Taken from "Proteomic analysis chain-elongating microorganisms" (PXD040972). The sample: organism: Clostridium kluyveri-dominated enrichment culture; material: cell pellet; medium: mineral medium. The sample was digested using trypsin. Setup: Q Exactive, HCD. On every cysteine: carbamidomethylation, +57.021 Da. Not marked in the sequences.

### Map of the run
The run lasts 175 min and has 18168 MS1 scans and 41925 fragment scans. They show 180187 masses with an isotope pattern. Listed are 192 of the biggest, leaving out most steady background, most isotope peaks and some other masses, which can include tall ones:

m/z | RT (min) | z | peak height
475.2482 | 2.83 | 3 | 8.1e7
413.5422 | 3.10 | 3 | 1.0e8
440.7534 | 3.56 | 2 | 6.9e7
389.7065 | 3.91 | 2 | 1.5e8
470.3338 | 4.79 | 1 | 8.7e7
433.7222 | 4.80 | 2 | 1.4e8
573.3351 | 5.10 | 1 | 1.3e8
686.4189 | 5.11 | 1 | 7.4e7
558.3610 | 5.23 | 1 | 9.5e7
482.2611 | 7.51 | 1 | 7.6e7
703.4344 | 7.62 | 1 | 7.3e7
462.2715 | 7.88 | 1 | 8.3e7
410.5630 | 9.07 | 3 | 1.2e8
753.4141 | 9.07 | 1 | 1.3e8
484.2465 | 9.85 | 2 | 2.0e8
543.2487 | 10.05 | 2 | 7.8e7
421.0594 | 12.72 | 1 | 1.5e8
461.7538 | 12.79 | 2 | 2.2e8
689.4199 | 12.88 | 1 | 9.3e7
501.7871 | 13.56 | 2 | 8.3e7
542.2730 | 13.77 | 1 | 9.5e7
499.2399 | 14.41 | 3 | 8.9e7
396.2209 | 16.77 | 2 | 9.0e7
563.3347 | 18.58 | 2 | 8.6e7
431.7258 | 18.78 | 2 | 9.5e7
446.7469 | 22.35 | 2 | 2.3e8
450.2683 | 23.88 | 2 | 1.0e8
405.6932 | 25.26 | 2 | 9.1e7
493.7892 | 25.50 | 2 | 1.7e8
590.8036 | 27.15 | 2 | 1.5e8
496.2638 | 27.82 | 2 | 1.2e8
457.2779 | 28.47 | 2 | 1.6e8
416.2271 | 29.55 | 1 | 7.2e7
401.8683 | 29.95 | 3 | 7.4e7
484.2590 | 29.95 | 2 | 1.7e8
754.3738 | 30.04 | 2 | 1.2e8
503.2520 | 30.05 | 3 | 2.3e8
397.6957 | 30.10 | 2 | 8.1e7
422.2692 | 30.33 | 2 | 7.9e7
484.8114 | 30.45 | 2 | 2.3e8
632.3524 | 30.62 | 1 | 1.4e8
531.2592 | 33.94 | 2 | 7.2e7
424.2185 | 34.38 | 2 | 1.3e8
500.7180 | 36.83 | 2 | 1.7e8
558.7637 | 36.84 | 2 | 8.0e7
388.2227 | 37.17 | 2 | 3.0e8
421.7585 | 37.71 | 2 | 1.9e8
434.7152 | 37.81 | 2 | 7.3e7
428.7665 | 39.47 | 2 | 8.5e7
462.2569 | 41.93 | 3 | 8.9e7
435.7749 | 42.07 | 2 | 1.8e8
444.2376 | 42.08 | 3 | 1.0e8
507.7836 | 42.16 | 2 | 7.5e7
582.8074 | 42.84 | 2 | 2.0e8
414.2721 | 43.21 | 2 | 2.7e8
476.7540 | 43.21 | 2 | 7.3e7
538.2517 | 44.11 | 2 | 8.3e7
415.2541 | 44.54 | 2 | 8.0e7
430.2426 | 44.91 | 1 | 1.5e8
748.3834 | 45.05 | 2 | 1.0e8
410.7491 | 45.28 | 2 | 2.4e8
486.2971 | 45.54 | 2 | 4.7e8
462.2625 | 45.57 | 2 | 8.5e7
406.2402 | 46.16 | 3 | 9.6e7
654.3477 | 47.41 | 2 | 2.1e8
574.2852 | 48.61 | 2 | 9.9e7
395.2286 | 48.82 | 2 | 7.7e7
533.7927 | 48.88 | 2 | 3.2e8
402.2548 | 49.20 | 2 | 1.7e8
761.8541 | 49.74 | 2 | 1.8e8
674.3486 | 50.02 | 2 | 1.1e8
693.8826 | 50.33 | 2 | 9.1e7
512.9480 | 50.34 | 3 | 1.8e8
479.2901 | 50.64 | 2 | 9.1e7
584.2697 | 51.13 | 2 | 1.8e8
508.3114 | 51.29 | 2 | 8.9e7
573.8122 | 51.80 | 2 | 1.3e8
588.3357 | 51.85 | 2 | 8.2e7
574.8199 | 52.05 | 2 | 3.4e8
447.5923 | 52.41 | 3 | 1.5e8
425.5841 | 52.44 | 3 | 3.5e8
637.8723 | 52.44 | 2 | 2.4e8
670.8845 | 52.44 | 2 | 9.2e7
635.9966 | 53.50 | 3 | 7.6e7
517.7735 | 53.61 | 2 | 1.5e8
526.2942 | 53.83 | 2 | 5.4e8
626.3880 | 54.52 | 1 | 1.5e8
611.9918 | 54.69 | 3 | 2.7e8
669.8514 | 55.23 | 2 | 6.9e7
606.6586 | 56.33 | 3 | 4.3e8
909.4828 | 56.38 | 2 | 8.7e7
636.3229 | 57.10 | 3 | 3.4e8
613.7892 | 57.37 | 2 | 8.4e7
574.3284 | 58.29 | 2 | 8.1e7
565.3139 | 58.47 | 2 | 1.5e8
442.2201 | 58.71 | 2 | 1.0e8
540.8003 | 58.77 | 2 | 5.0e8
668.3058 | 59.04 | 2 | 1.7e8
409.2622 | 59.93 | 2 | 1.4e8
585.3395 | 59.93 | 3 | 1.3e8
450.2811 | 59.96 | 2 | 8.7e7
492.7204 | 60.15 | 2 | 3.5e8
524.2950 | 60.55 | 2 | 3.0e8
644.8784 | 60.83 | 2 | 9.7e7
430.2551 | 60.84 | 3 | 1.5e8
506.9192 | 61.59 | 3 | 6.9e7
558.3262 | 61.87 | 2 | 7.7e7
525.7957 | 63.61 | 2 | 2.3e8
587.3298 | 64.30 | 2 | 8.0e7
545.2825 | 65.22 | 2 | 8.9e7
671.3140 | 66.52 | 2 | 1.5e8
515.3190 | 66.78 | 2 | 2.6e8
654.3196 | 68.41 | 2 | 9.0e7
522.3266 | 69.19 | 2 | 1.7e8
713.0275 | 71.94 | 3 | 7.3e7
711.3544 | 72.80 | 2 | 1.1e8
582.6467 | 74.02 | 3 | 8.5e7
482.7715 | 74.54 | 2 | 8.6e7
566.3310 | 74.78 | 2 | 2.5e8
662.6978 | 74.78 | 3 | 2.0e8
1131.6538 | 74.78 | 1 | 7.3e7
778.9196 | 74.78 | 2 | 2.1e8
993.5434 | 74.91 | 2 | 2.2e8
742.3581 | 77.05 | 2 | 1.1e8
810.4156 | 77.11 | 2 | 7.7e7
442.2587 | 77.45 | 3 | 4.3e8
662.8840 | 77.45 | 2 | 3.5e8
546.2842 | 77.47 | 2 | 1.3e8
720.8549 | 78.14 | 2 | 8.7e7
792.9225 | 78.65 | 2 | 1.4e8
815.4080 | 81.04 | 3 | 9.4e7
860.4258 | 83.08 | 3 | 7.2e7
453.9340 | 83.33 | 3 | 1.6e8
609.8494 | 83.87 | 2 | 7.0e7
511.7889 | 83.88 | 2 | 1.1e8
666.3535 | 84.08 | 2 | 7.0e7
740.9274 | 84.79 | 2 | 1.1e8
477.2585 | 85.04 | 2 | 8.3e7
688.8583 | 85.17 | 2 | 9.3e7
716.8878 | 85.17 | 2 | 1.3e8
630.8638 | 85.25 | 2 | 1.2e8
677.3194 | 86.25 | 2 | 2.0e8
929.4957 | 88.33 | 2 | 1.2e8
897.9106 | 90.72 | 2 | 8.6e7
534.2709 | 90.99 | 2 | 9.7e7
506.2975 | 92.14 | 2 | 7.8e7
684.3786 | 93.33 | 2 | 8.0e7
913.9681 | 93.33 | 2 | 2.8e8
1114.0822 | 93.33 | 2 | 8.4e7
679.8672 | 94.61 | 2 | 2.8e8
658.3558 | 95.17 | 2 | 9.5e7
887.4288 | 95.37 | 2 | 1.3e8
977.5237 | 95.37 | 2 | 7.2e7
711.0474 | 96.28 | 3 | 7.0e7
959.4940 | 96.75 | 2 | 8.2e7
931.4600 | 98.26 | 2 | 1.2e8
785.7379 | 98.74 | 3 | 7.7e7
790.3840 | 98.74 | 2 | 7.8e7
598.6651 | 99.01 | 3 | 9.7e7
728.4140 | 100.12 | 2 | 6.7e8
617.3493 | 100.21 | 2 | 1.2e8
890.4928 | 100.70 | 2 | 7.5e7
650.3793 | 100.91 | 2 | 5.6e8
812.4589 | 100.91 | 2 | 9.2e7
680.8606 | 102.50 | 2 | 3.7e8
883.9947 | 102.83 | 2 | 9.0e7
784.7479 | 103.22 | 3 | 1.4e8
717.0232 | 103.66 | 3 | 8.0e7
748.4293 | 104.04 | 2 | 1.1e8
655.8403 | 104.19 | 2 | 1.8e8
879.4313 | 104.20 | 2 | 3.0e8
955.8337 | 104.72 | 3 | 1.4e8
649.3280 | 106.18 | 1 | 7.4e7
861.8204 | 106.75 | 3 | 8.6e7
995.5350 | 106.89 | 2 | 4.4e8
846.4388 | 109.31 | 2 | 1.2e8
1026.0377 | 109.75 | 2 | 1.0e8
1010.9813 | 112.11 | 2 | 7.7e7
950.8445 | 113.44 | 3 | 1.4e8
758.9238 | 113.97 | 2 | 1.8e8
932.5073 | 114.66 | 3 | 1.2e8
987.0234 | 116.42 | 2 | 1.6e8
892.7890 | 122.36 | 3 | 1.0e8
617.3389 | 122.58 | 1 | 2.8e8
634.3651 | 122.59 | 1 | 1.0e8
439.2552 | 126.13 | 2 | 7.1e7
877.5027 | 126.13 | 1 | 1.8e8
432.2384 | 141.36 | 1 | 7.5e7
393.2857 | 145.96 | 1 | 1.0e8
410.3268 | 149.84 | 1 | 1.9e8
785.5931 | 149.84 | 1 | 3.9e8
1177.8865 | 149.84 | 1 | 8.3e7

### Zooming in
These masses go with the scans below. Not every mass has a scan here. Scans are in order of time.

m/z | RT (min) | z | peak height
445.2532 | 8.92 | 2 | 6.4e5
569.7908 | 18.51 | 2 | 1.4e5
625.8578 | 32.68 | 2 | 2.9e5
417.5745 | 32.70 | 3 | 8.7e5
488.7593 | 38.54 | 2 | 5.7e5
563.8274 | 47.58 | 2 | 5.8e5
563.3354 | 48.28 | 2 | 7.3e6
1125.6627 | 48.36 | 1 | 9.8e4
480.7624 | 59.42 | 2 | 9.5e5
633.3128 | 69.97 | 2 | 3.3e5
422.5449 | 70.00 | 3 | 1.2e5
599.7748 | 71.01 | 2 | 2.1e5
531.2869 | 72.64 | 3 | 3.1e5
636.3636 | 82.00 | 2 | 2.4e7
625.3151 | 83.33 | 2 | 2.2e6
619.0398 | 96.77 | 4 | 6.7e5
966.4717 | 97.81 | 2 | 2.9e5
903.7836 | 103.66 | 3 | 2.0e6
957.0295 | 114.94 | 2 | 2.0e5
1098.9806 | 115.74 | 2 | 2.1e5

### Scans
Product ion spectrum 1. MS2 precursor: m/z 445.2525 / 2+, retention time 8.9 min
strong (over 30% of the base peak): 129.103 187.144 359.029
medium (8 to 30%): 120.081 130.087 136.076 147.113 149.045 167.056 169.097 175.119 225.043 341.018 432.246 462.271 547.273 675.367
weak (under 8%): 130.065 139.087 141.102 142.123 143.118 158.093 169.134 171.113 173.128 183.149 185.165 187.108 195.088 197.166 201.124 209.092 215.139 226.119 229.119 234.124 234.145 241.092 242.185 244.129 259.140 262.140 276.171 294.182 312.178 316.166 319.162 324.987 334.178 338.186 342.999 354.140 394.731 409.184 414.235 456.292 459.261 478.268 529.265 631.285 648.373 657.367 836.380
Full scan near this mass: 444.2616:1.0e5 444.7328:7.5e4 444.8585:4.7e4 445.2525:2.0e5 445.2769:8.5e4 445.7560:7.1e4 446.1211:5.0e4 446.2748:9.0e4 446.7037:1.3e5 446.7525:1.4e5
Call: TLKDLGDK (confidence 99%)
Interpreted peaks: 147.11: y1 +K, 262.14: y2 +D, 319.16: y3 +G, 432.25: y4 +L, 547.27: y5 +D, 675.37: y6 +K, 338.19: y6^2+, 394.73: y7^2+ +L, 215.14: b2 +TL, 129.10: y1-18, 130.09: y1-17, 244.13: y2-18, 414.24: y4-18, 529.27: y5-18, 187.14: a2

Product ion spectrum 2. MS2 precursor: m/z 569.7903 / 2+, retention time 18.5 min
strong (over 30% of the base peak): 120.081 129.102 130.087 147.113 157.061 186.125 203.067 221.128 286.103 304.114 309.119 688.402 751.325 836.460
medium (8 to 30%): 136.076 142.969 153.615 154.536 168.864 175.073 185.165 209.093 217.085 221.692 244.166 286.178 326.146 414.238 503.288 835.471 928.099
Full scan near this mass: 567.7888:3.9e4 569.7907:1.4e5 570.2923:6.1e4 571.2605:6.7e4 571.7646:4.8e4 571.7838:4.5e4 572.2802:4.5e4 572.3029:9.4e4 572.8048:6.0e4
Call: SDTFGKDIQK (confidence 99%)
Interpreted peaks: 147.11: y1 +K, 503.29: y4 +DIQ, 688.40: y6 +GK, 835.47: y7 +F, 203.07: b2 +SD, 304.11: b3 +T, 751.33: b7, 129.10: y1-18, 130.09: y1-17, 286.10: b3-18, 175.07: a2, 186.13: internal GK, 217.09: internal DT, 414.24: internal GKDI, 120.08: imm(F)

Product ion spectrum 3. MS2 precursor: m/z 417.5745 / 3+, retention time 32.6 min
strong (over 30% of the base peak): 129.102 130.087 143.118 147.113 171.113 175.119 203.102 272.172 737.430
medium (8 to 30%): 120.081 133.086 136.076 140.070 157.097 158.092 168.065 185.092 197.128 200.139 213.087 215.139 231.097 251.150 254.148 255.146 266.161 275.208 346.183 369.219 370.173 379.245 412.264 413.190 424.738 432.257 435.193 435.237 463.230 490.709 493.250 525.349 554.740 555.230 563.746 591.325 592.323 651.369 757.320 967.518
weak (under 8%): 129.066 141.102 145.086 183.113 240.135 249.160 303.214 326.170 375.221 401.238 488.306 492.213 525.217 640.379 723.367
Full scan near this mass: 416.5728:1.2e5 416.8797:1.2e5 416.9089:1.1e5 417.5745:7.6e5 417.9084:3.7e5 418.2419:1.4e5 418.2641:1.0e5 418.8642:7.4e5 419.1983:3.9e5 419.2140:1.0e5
Call: LGITEPDLHKK (confidence 99%)
Interpreted peaks: 147.11: y1 +K, 275.21: y2 +K, 412.26: y3 +H, 525.35: y4 +L, 640.38: y5 +D, 737.43: y6 +P, 369.22: y6^2+, 967.52: y8 +TE, 171.11: b2 +LG, 129.10: y1-18, 130.09: y1-17, 424.74: y7-18^2+, 143.12: a2, 326.17: internal PDL, 379.25: internal LHK, 463.23: internal PDLH, 591.33: internal PDLHK

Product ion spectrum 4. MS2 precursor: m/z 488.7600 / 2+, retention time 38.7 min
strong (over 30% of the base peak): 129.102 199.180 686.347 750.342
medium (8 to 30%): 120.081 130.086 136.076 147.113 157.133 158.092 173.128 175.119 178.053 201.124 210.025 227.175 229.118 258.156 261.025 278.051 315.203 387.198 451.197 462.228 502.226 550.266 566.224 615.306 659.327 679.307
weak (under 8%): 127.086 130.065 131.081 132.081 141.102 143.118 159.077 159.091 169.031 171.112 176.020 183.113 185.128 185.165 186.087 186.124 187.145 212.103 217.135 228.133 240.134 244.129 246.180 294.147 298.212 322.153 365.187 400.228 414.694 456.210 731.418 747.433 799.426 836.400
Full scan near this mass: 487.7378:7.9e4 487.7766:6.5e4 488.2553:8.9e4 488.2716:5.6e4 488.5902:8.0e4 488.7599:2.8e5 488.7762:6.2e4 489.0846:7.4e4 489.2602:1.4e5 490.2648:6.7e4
Call: LIAIDEM(ox)R (confidence 99%)
Interpreted peaks: 175.12: y1 +R, 322.15: y2 +M(ox), 451.20: y3 +E, 566.22: y4 +D, 679.31: y5 +I, 750.34: y6 +A, 227.18: b2 +LI, 298.21: b3 +A, 158.09: y1-17, 258.16: y2-64, 387.20: y3-64, 502.23: y4-64, 615.31: y5-64, 686.35: y6-64, 799.43: y7-64, 199.18: a2

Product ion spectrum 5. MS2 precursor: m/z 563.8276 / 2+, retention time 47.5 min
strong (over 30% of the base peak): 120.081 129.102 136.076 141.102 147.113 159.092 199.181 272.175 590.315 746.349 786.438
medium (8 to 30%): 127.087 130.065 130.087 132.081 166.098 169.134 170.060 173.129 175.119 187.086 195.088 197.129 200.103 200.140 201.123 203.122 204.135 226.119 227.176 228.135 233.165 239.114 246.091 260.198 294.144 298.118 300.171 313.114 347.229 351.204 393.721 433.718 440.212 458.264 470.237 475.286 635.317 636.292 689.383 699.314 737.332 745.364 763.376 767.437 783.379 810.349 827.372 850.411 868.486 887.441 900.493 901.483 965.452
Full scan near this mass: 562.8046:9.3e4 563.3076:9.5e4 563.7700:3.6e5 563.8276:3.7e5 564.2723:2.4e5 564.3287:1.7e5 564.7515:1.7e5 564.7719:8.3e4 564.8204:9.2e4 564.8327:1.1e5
Call: LINPVN(deam)QSIK (confidence 98%)
Interpreted peaks: 147.11: y1 +K, 260.20: y2 +I, 347.23: y3 +S, 475.29: y4 +Q, 590.32: y5 +N(deam), 689.38: y6 +V, 786.44: y7 +P, 393.72: y7^2+, 227.18: b2 +LI, 129.10: y1-18, 130.09: y1-17, 458.26: y4-17, 199.18: a2, 440.21: internal PVN(deam)Q

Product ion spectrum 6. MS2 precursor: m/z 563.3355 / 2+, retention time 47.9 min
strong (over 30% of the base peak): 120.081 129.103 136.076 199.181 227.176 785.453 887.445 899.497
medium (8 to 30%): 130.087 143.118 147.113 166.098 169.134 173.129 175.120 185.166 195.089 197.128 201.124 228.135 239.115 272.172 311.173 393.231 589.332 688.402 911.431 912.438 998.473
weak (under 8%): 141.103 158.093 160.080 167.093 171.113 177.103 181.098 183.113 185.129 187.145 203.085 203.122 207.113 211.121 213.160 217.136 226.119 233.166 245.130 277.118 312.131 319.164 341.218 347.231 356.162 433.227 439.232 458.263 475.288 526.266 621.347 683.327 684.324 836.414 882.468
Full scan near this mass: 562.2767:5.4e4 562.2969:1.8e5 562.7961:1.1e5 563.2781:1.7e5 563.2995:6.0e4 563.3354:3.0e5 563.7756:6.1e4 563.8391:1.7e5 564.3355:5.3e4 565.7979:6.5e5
Against scan 5, this peptide measures about 0.98 Da lighter. Recurring here: scan 5's b2, y1, y3 and y4. Shifted by that mass, divided by the ion's charge: that scan's y5 to 589.33, y6 to 688.40, y7 to 785.45, y7^2+ to 393.23.
Call: LINPVNQSIK (confidence 99%)
Interpreted peaks: 147.11: y1 +K, 347.23: y3 +SI, 475.29: y4 +Q, 589.33: y5 +N, 688.40: y6 +V, 785.45: y7 +P, 393.23: y7^2+, 899.50: y8 +N, 227.18: b2 +LI, 341.22: b3 +N, 129.10: y1-18, 130.09: y1-17, 458.26: y4-17, 882.47: y8-17, 199.18: a2, 311.17: internal NPV, 439.23: internal PVNQ, 526.27: internal PVNQS

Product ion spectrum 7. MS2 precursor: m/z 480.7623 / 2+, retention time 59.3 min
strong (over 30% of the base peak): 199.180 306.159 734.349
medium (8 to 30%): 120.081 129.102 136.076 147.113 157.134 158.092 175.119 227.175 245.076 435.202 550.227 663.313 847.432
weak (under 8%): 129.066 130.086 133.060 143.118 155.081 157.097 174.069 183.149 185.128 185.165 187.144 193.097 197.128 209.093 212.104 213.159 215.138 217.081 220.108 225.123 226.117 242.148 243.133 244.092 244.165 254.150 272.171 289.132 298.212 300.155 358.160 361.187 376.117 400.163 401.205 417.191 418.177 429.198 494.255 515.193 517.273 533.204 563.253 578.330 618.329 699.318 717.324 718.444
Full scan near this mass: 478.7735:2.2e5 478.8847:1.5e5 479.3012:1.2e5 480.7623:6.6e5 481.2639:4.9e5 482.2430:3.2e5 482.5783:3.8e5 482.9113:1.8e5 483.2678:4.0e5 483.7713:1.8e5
Against scan 4, the neutral mass is about 16.00 Da lighter. The peaks in common include that scan's b2, b3 and y1. Moved by the same mass: scan 4's y2 to 306.16, y3 to 435.20, y4 to 550.23, y5 to 663.31, y6 to 734.35.
Call: LIAIDEMR (confidence 99%)
Interpreted peaks: 175.12: y1 +R, 306.16: y2 +M, 435.20: y3 +E, 550.23: y4 +D, 663.31: y5 +I, 734.35: y6 +A, 847.43: y7 +I, 227.18: b2 +LI, 298.21: b3 +A, 158.09: y1-17, 289.13: y2-17, 417.19: y3-18, 418.18: y3-17, 533.20: y4-17, 717.32: y6-17, 199.18: a2, 157.13: internal IA-28, 185.13: internal IA, 217.08: internal DE-28, 245.08: internal DE, 300.16: internal AID, 358.16: internal IDE, 376.12: internal DEM, 429.20: internal AIDE

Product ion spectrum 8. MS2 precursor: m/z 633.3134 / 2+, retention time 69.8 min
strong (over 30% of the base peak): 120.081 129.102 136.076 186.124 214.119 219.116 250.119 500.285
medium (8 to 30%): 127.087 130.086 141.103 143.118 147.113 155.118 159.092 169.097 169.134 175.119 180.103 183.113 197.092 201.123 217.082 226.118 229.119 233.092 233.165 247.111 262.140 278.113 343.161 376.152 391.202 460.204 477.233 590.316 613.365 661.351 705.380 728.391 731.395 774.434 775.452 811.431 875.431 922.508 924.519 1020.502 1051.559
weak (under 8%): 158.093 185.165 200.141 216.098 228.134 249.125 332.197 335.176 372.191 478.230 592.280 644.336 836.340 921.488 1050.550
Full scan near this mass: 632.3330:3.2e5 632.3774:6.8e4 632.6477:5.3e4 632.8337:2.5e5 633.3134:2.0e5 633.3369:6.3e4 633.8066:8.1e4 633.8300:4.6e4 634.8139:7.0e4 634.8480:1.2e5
Call: NYIM(ox)DIPVER (confidence 99%)
Interpreted peaks: 175.12: y1 +R, 500.29: y4 +PVE, 613.37: y5 +I, 728.39: y6 +D, 875.43: y7 +M(ox), 278.11: b2 +NY, 391.20: b3 +I, 158.09: y1-17, 811.43: y7-64, 924.52: y8-64, 250.12: a2, 136.08: imm(Y)

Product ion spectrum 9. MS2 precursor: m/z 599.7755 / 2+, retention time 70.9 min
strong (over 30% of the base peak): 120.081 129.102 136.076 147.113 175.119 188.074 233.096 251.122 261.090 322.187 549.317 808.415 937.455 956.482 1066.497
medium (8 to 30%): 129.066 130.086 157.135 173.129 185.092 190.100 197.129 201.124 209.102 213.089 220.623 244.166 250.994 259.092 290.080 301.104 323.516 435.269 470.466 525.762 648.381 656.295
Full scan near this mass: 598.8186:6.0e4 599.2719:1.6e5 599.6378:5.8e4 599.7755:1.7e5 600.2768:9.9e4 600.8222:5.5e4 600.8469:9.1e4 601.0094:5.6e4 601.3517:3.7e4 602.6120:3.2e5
Call: MEECVNLFR picked at isotope +1 (confidence 99%)
Interpreted peaks: 175.12: y1 +R, 322.19: y2 +F, 435.27: y3 +L, 549.32: y4 +N, 648.38: y5 +V, 808.42: y6 +C, 937.46: y7 +E, 1066.50: y8 +E, 261.09: b2 +ME, 233.10: a2, 259.09: internal EE, 290.08: internal EC, 120.08: imm(F)

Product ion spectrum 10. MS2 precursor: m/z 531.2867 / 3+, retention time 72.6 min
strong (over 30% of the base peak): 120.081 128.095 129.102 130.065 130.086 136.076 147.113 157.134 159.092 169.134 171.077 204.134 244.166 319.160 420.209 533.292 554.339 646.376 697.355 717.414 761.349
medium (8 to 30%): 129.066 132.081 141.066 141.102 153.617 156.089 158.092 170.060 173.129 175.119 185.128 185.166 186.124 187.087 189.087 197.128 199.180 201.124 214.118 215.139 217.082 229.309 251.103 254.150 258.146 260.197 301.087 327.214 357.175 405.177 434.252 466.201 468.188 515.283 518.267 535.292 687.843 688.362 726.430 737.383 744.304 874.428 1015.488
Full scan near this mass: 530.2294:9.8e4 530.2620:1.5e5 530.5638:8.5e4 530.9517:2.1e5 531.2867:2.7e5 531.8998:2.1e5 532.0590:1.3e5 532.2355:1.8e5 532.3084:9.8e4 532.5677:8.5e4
Call: KEM(ox)LQDIAILTDGK picked at isotope +1 (confidence 99%)
Interpreted peaks: 147.11: y1 +K, 204.13: y2 +G, 319.16: y3 +D, 420.21: y4 +T, 533.29: y5 +L, 646.38: y6 +I, 717.41: y7 +A, 258.15: b2 +KE, 405.18: b3 +M(ox), 518.27: b4 +L, 761.35: b6 +QD, 874.43: b7 +I, 129.10: y1-18, 130.09: y1-17, 186.12: y2-18, 515.28: y5-18, 697.36: b6-64, 357.18: internal LQD

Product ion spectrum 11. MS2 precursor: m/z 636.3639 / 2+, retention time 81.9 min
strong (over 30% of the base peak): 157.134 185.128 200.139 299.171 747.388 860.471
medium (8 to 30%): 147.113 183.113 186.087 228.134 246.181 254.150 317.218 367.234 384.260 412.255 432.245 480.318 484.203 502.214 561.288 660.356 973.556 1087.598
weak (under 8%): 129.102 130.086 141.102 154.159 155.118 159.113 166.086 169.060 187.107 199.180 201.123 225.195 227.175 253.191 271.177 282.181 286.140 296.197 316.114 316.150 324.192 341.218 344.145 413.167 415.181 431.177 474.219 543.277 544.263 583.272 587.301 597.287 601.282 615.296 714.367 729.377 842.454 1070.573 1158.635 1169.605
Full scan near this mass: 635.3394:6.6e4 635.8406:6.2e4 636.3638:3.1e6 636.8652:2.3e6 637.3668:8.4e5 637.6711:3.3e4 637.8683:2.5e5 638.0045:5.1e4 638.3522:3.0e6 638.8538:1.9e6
Call: LANIISVEDAVK (confidence 75%)
Interpreted peaks: 147.11: y1 +K, 246.18: y2 +V, 317.22: y3 +A, 432.25: y4 +D, 561.29: y5 +E, 660.36: y6 +V, 747.39: y7 +S, 860.47: y8 +I, 973.56: y9 +I, 1087.60: y10 +N, 1158.64: y11 +A, 185.13: b2 +LA, 299.17: b3 +N, 412.26: b4 +I, 129.10: y1-18, 130.09: y1-17, 543.28: y5-18, 544.26: y5-17, 729.38: y7-18, 842.45: y8-18, 1070.57: y10-17, 157.13: a2, 271.18: a3, 384.26: a4, 159.11: internal SV-28, 183.11: internal IS-18, 186.09: internal AN, 187.11: internal SV, 199.18: internal II-28, 200.14: internal NI-28, 201.12: internal IS, 227.18: internal II, 228.13: internal NI, 286.14: internal DAV, 316.11: internal EDA, 316.15: internal SVE, 341.22: internal NII, 344.15: internal VED, 415.18: internal VEDA, 431.18: internal SVED

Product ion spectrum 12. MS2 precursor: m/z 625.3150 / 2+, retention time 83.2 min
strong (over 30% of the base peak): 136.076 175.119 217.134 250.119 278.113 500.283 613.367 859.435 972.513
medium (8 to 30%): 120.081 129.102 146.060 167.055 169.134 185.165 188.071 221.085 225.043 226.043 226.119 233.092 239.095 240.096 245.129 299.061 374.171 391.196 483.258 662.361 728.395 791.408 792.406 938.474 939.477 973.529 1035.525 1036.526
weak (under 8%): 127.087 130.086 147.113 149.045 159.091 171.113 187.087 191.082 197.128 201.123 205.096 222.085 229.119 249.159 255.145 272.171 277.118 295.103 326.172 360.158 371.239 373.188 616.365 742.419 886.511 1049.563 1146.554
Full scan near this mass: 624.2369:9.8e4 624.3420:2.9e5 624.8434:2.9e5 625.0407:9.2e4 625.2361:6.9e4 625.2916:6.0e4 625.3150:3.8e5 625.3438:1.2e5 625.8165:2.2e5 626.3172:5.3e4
Relative to scan 8, the neutral mass is about 16.00 Da lighter. Recurring here: that scan's b2, b3, y1, y4, y5 and y6. Moved by the same mass: scan 8's y7 to 859.44.
Call: NYIMDIPVER (confidence 99%)
Interpreted peaks: 175.12: y1 +R, 500.28: y4 +PVE, 613.37: y5 +I, 728.40: y6 +D, 859.44: y7 +M, 972.51: y8 +I, 278.11: b2 +NY, 391.20: b3 +I, 483.26: y4-17, 373.19: b3-18, 374.17: b3-17, 250.12: a2, 169.13: internal PV-28, 197.13: internal PV, 201.12: internal DI-28, 229.12: internal DI, 326.17: internal DIP, 360.16: internal IMD, 136.08: imm(Y)

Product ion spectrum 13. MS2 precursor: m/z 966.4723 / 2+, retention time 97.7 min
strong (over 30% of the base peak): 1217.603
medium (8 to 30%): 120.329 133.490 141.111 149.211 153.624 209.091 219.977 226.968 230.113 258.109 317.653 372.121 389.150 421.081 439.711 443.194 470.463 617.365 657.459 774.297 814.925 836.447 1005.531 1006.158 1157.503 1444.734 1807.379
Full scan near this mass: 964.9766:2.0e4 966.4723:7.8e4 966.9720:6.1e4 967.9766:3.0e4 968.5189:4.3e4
Call: QEMVNLPDSSVDESLIR (confidence 90%)
Interpreted peaks: 617.37: y5, 1005.53: y9, 1217.60: y11 +PD, 1444.73: y13 +NL, 258.11: b2 +QE, 389.15: b3 +M, 372.12: b3-17, 230.11: a2

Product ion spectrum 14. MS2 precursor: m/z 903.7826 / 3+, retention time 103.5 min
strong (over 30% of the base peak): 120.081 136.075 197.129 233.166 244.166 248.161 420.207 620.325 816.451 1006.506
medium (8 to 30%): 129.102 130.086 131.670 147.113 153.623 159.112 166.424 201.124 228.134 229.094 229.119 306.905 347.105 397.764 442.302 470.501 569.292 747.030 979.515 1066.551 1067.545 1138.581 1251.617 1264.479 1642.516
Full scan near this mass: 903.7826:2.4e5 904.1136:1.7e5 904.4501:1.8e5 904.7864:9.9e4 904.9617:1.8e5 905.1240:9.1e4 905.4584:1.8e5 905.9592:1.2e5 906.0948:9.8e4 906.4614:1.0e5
Call: FLNNDLQGQSVEINASYPVSLGDTK (confidence 90%)
Interpreted peaks: 147.11: y1 +K, 248.16: y2 +T, 420.21: y4 +GD, 620.33: y6 +SL, 816.45: y8 +PV, 979.52: y9 +Y, 1066.55: y10 +S, 569.29: y11^2+ +A, 1251.62: y12 +N, 129.10: y1-18, 130.09: y1-17, 233.17: a2, 197.13: internal PV, 201.12: internal SL, 228.13: internal LN, 229.09: internal NN, 229.12: internal DL, 120.08: imm(F), 136.08: imm(Y), 1067.55: y10 isotope

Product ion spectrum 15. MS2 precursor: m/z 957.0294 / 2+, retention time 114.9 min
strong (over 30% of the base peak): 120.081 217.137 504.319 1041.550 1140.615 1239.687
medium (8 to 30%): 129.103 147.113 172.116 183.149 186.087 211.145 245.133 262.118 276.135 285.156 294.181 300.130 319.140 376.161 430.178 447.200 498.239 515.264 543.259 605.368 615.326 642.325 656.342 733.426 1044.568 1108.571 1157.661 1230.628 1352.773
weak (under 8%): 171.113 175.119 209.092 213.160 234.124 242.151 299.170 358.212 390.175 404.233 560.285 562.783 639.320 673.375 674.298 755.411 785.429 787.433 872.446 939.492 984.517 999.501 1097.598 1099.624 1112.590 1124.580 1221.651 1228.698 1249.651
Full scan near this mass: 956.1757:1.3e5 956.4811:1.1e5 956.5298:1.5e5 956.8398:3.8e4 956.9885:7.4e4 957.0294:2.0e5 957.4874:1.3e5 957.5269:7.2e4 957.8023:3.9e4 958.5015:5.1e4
Call: IGNFQLVVPTTWNLGPR picked at isotope +1 (confidence 90%)
Interpreted peaks: 175.12: y1 +R, 1041.55: y9, 1140.62: y10 +V, 1239.69: y11 +V, 1352.77: y12 +L, 171.11: b2 +IG, 285.16: b3 +N, 560.29: b5 +FQ, 543.26: b5-17, 656.34: b6-17, 755.41: b7-17, 319.14: internal GNF, 390.18: internal NFQ, 447.20: internal GNFQ, 515.26: internal TWNL, 120.08: imm(F)

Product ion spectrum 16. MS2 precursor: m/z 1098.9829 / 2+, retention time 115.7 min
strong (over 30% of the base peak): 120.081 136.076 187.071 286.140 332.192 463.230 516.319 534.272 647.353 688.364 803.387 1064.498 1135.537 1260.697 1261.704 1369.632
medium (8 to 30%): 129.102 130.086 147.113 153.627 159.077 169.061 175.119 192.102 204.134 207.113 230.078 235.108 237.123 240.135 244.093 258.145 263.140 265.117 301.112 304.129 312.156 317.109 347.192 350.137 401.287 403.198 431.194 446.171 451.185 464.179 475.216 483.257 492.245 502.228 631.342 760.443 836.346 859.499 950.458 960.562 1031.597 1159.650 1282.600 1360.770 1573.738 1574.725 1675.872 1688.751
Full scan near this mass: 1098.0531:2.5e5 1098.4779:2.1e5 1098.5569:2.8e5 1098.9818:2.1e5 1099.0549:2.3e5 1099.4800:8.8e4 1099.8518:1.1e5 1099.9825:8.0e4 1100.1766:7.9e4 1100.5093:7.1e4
Call: YTGEGN(deam)GFSFANFDGDDLLR picked at isotope +1 (confidence 90%)
Interpreted peaks: 175.12: y1 +R, 401.29: y3 +LL, 516.32: y4 +D, 631.34: y5 +D, 688.36: y6 +G, 803.39: y7 +D, 950.46: y8 +F, 1064.50: y9 +N, 1135.54: y10 +A, 1282.60: y11 +F, 1369.63: y12 +S, 1573.74: y14 +GF, 1688.75: y15 +N(deam), 265.12: b2 +YT, 451.19: b4 +GE, 304.13: b3-18, 237.12: a2, 159.08: internal TG, 169.06: internal GE-18, 187.07: internal GE, 207.11: internal FS-28, 230.08: internal GN(deam)G, 235.11: internal FS, 244.09: internal GEG, 120.08: imm(F), 136.08: imm(Y)

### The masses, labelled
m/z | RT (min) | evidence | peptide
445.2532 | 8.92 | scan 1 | TLKDLGDK
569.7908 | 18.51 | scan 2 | SDTFGKDIQK
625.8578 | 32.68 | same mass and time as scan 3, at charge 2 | LGITEPDLHKK
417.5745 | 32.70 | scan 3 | LGITEPDLHKK
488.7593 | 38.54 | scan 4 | LIAIDEM(ox)R
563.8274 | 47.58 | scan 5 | LINPVN(deam)QSIK
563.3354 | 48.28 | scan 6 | LINPVNQSIK
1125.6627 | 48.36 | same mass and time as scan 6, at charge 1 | LINPVNQSIK
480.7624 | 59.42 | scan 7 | LIAIDEMR
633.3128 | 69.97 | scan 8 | NYIM(ox)DIPVER
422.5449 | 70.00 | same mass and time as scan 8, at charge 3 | NYIM(ox)DIPVER
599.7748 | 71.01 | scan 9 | MEECVNLFR picked at isotope +1
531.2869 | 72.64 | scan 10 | KEM(ox)LQDIAILTDGK picked at isotope +1
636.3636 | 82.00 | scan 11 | LANIISVEDAVK (uncertain)
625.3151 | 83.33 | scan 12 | NYIMDIPVER
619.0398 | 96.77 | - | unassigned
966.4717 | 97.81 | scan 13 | QEMVNLPDSSVDESLIR
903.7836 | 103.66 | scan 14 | FLNNDLQGQSVEINASYPVSLGDTK
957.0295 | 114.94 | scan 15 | IGNFQLVVPTTWNLGPR picked at isotope +1
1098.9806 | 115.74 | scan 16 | YTGEGN(deam)GFSFANFDGDDLLR picked at isotope +1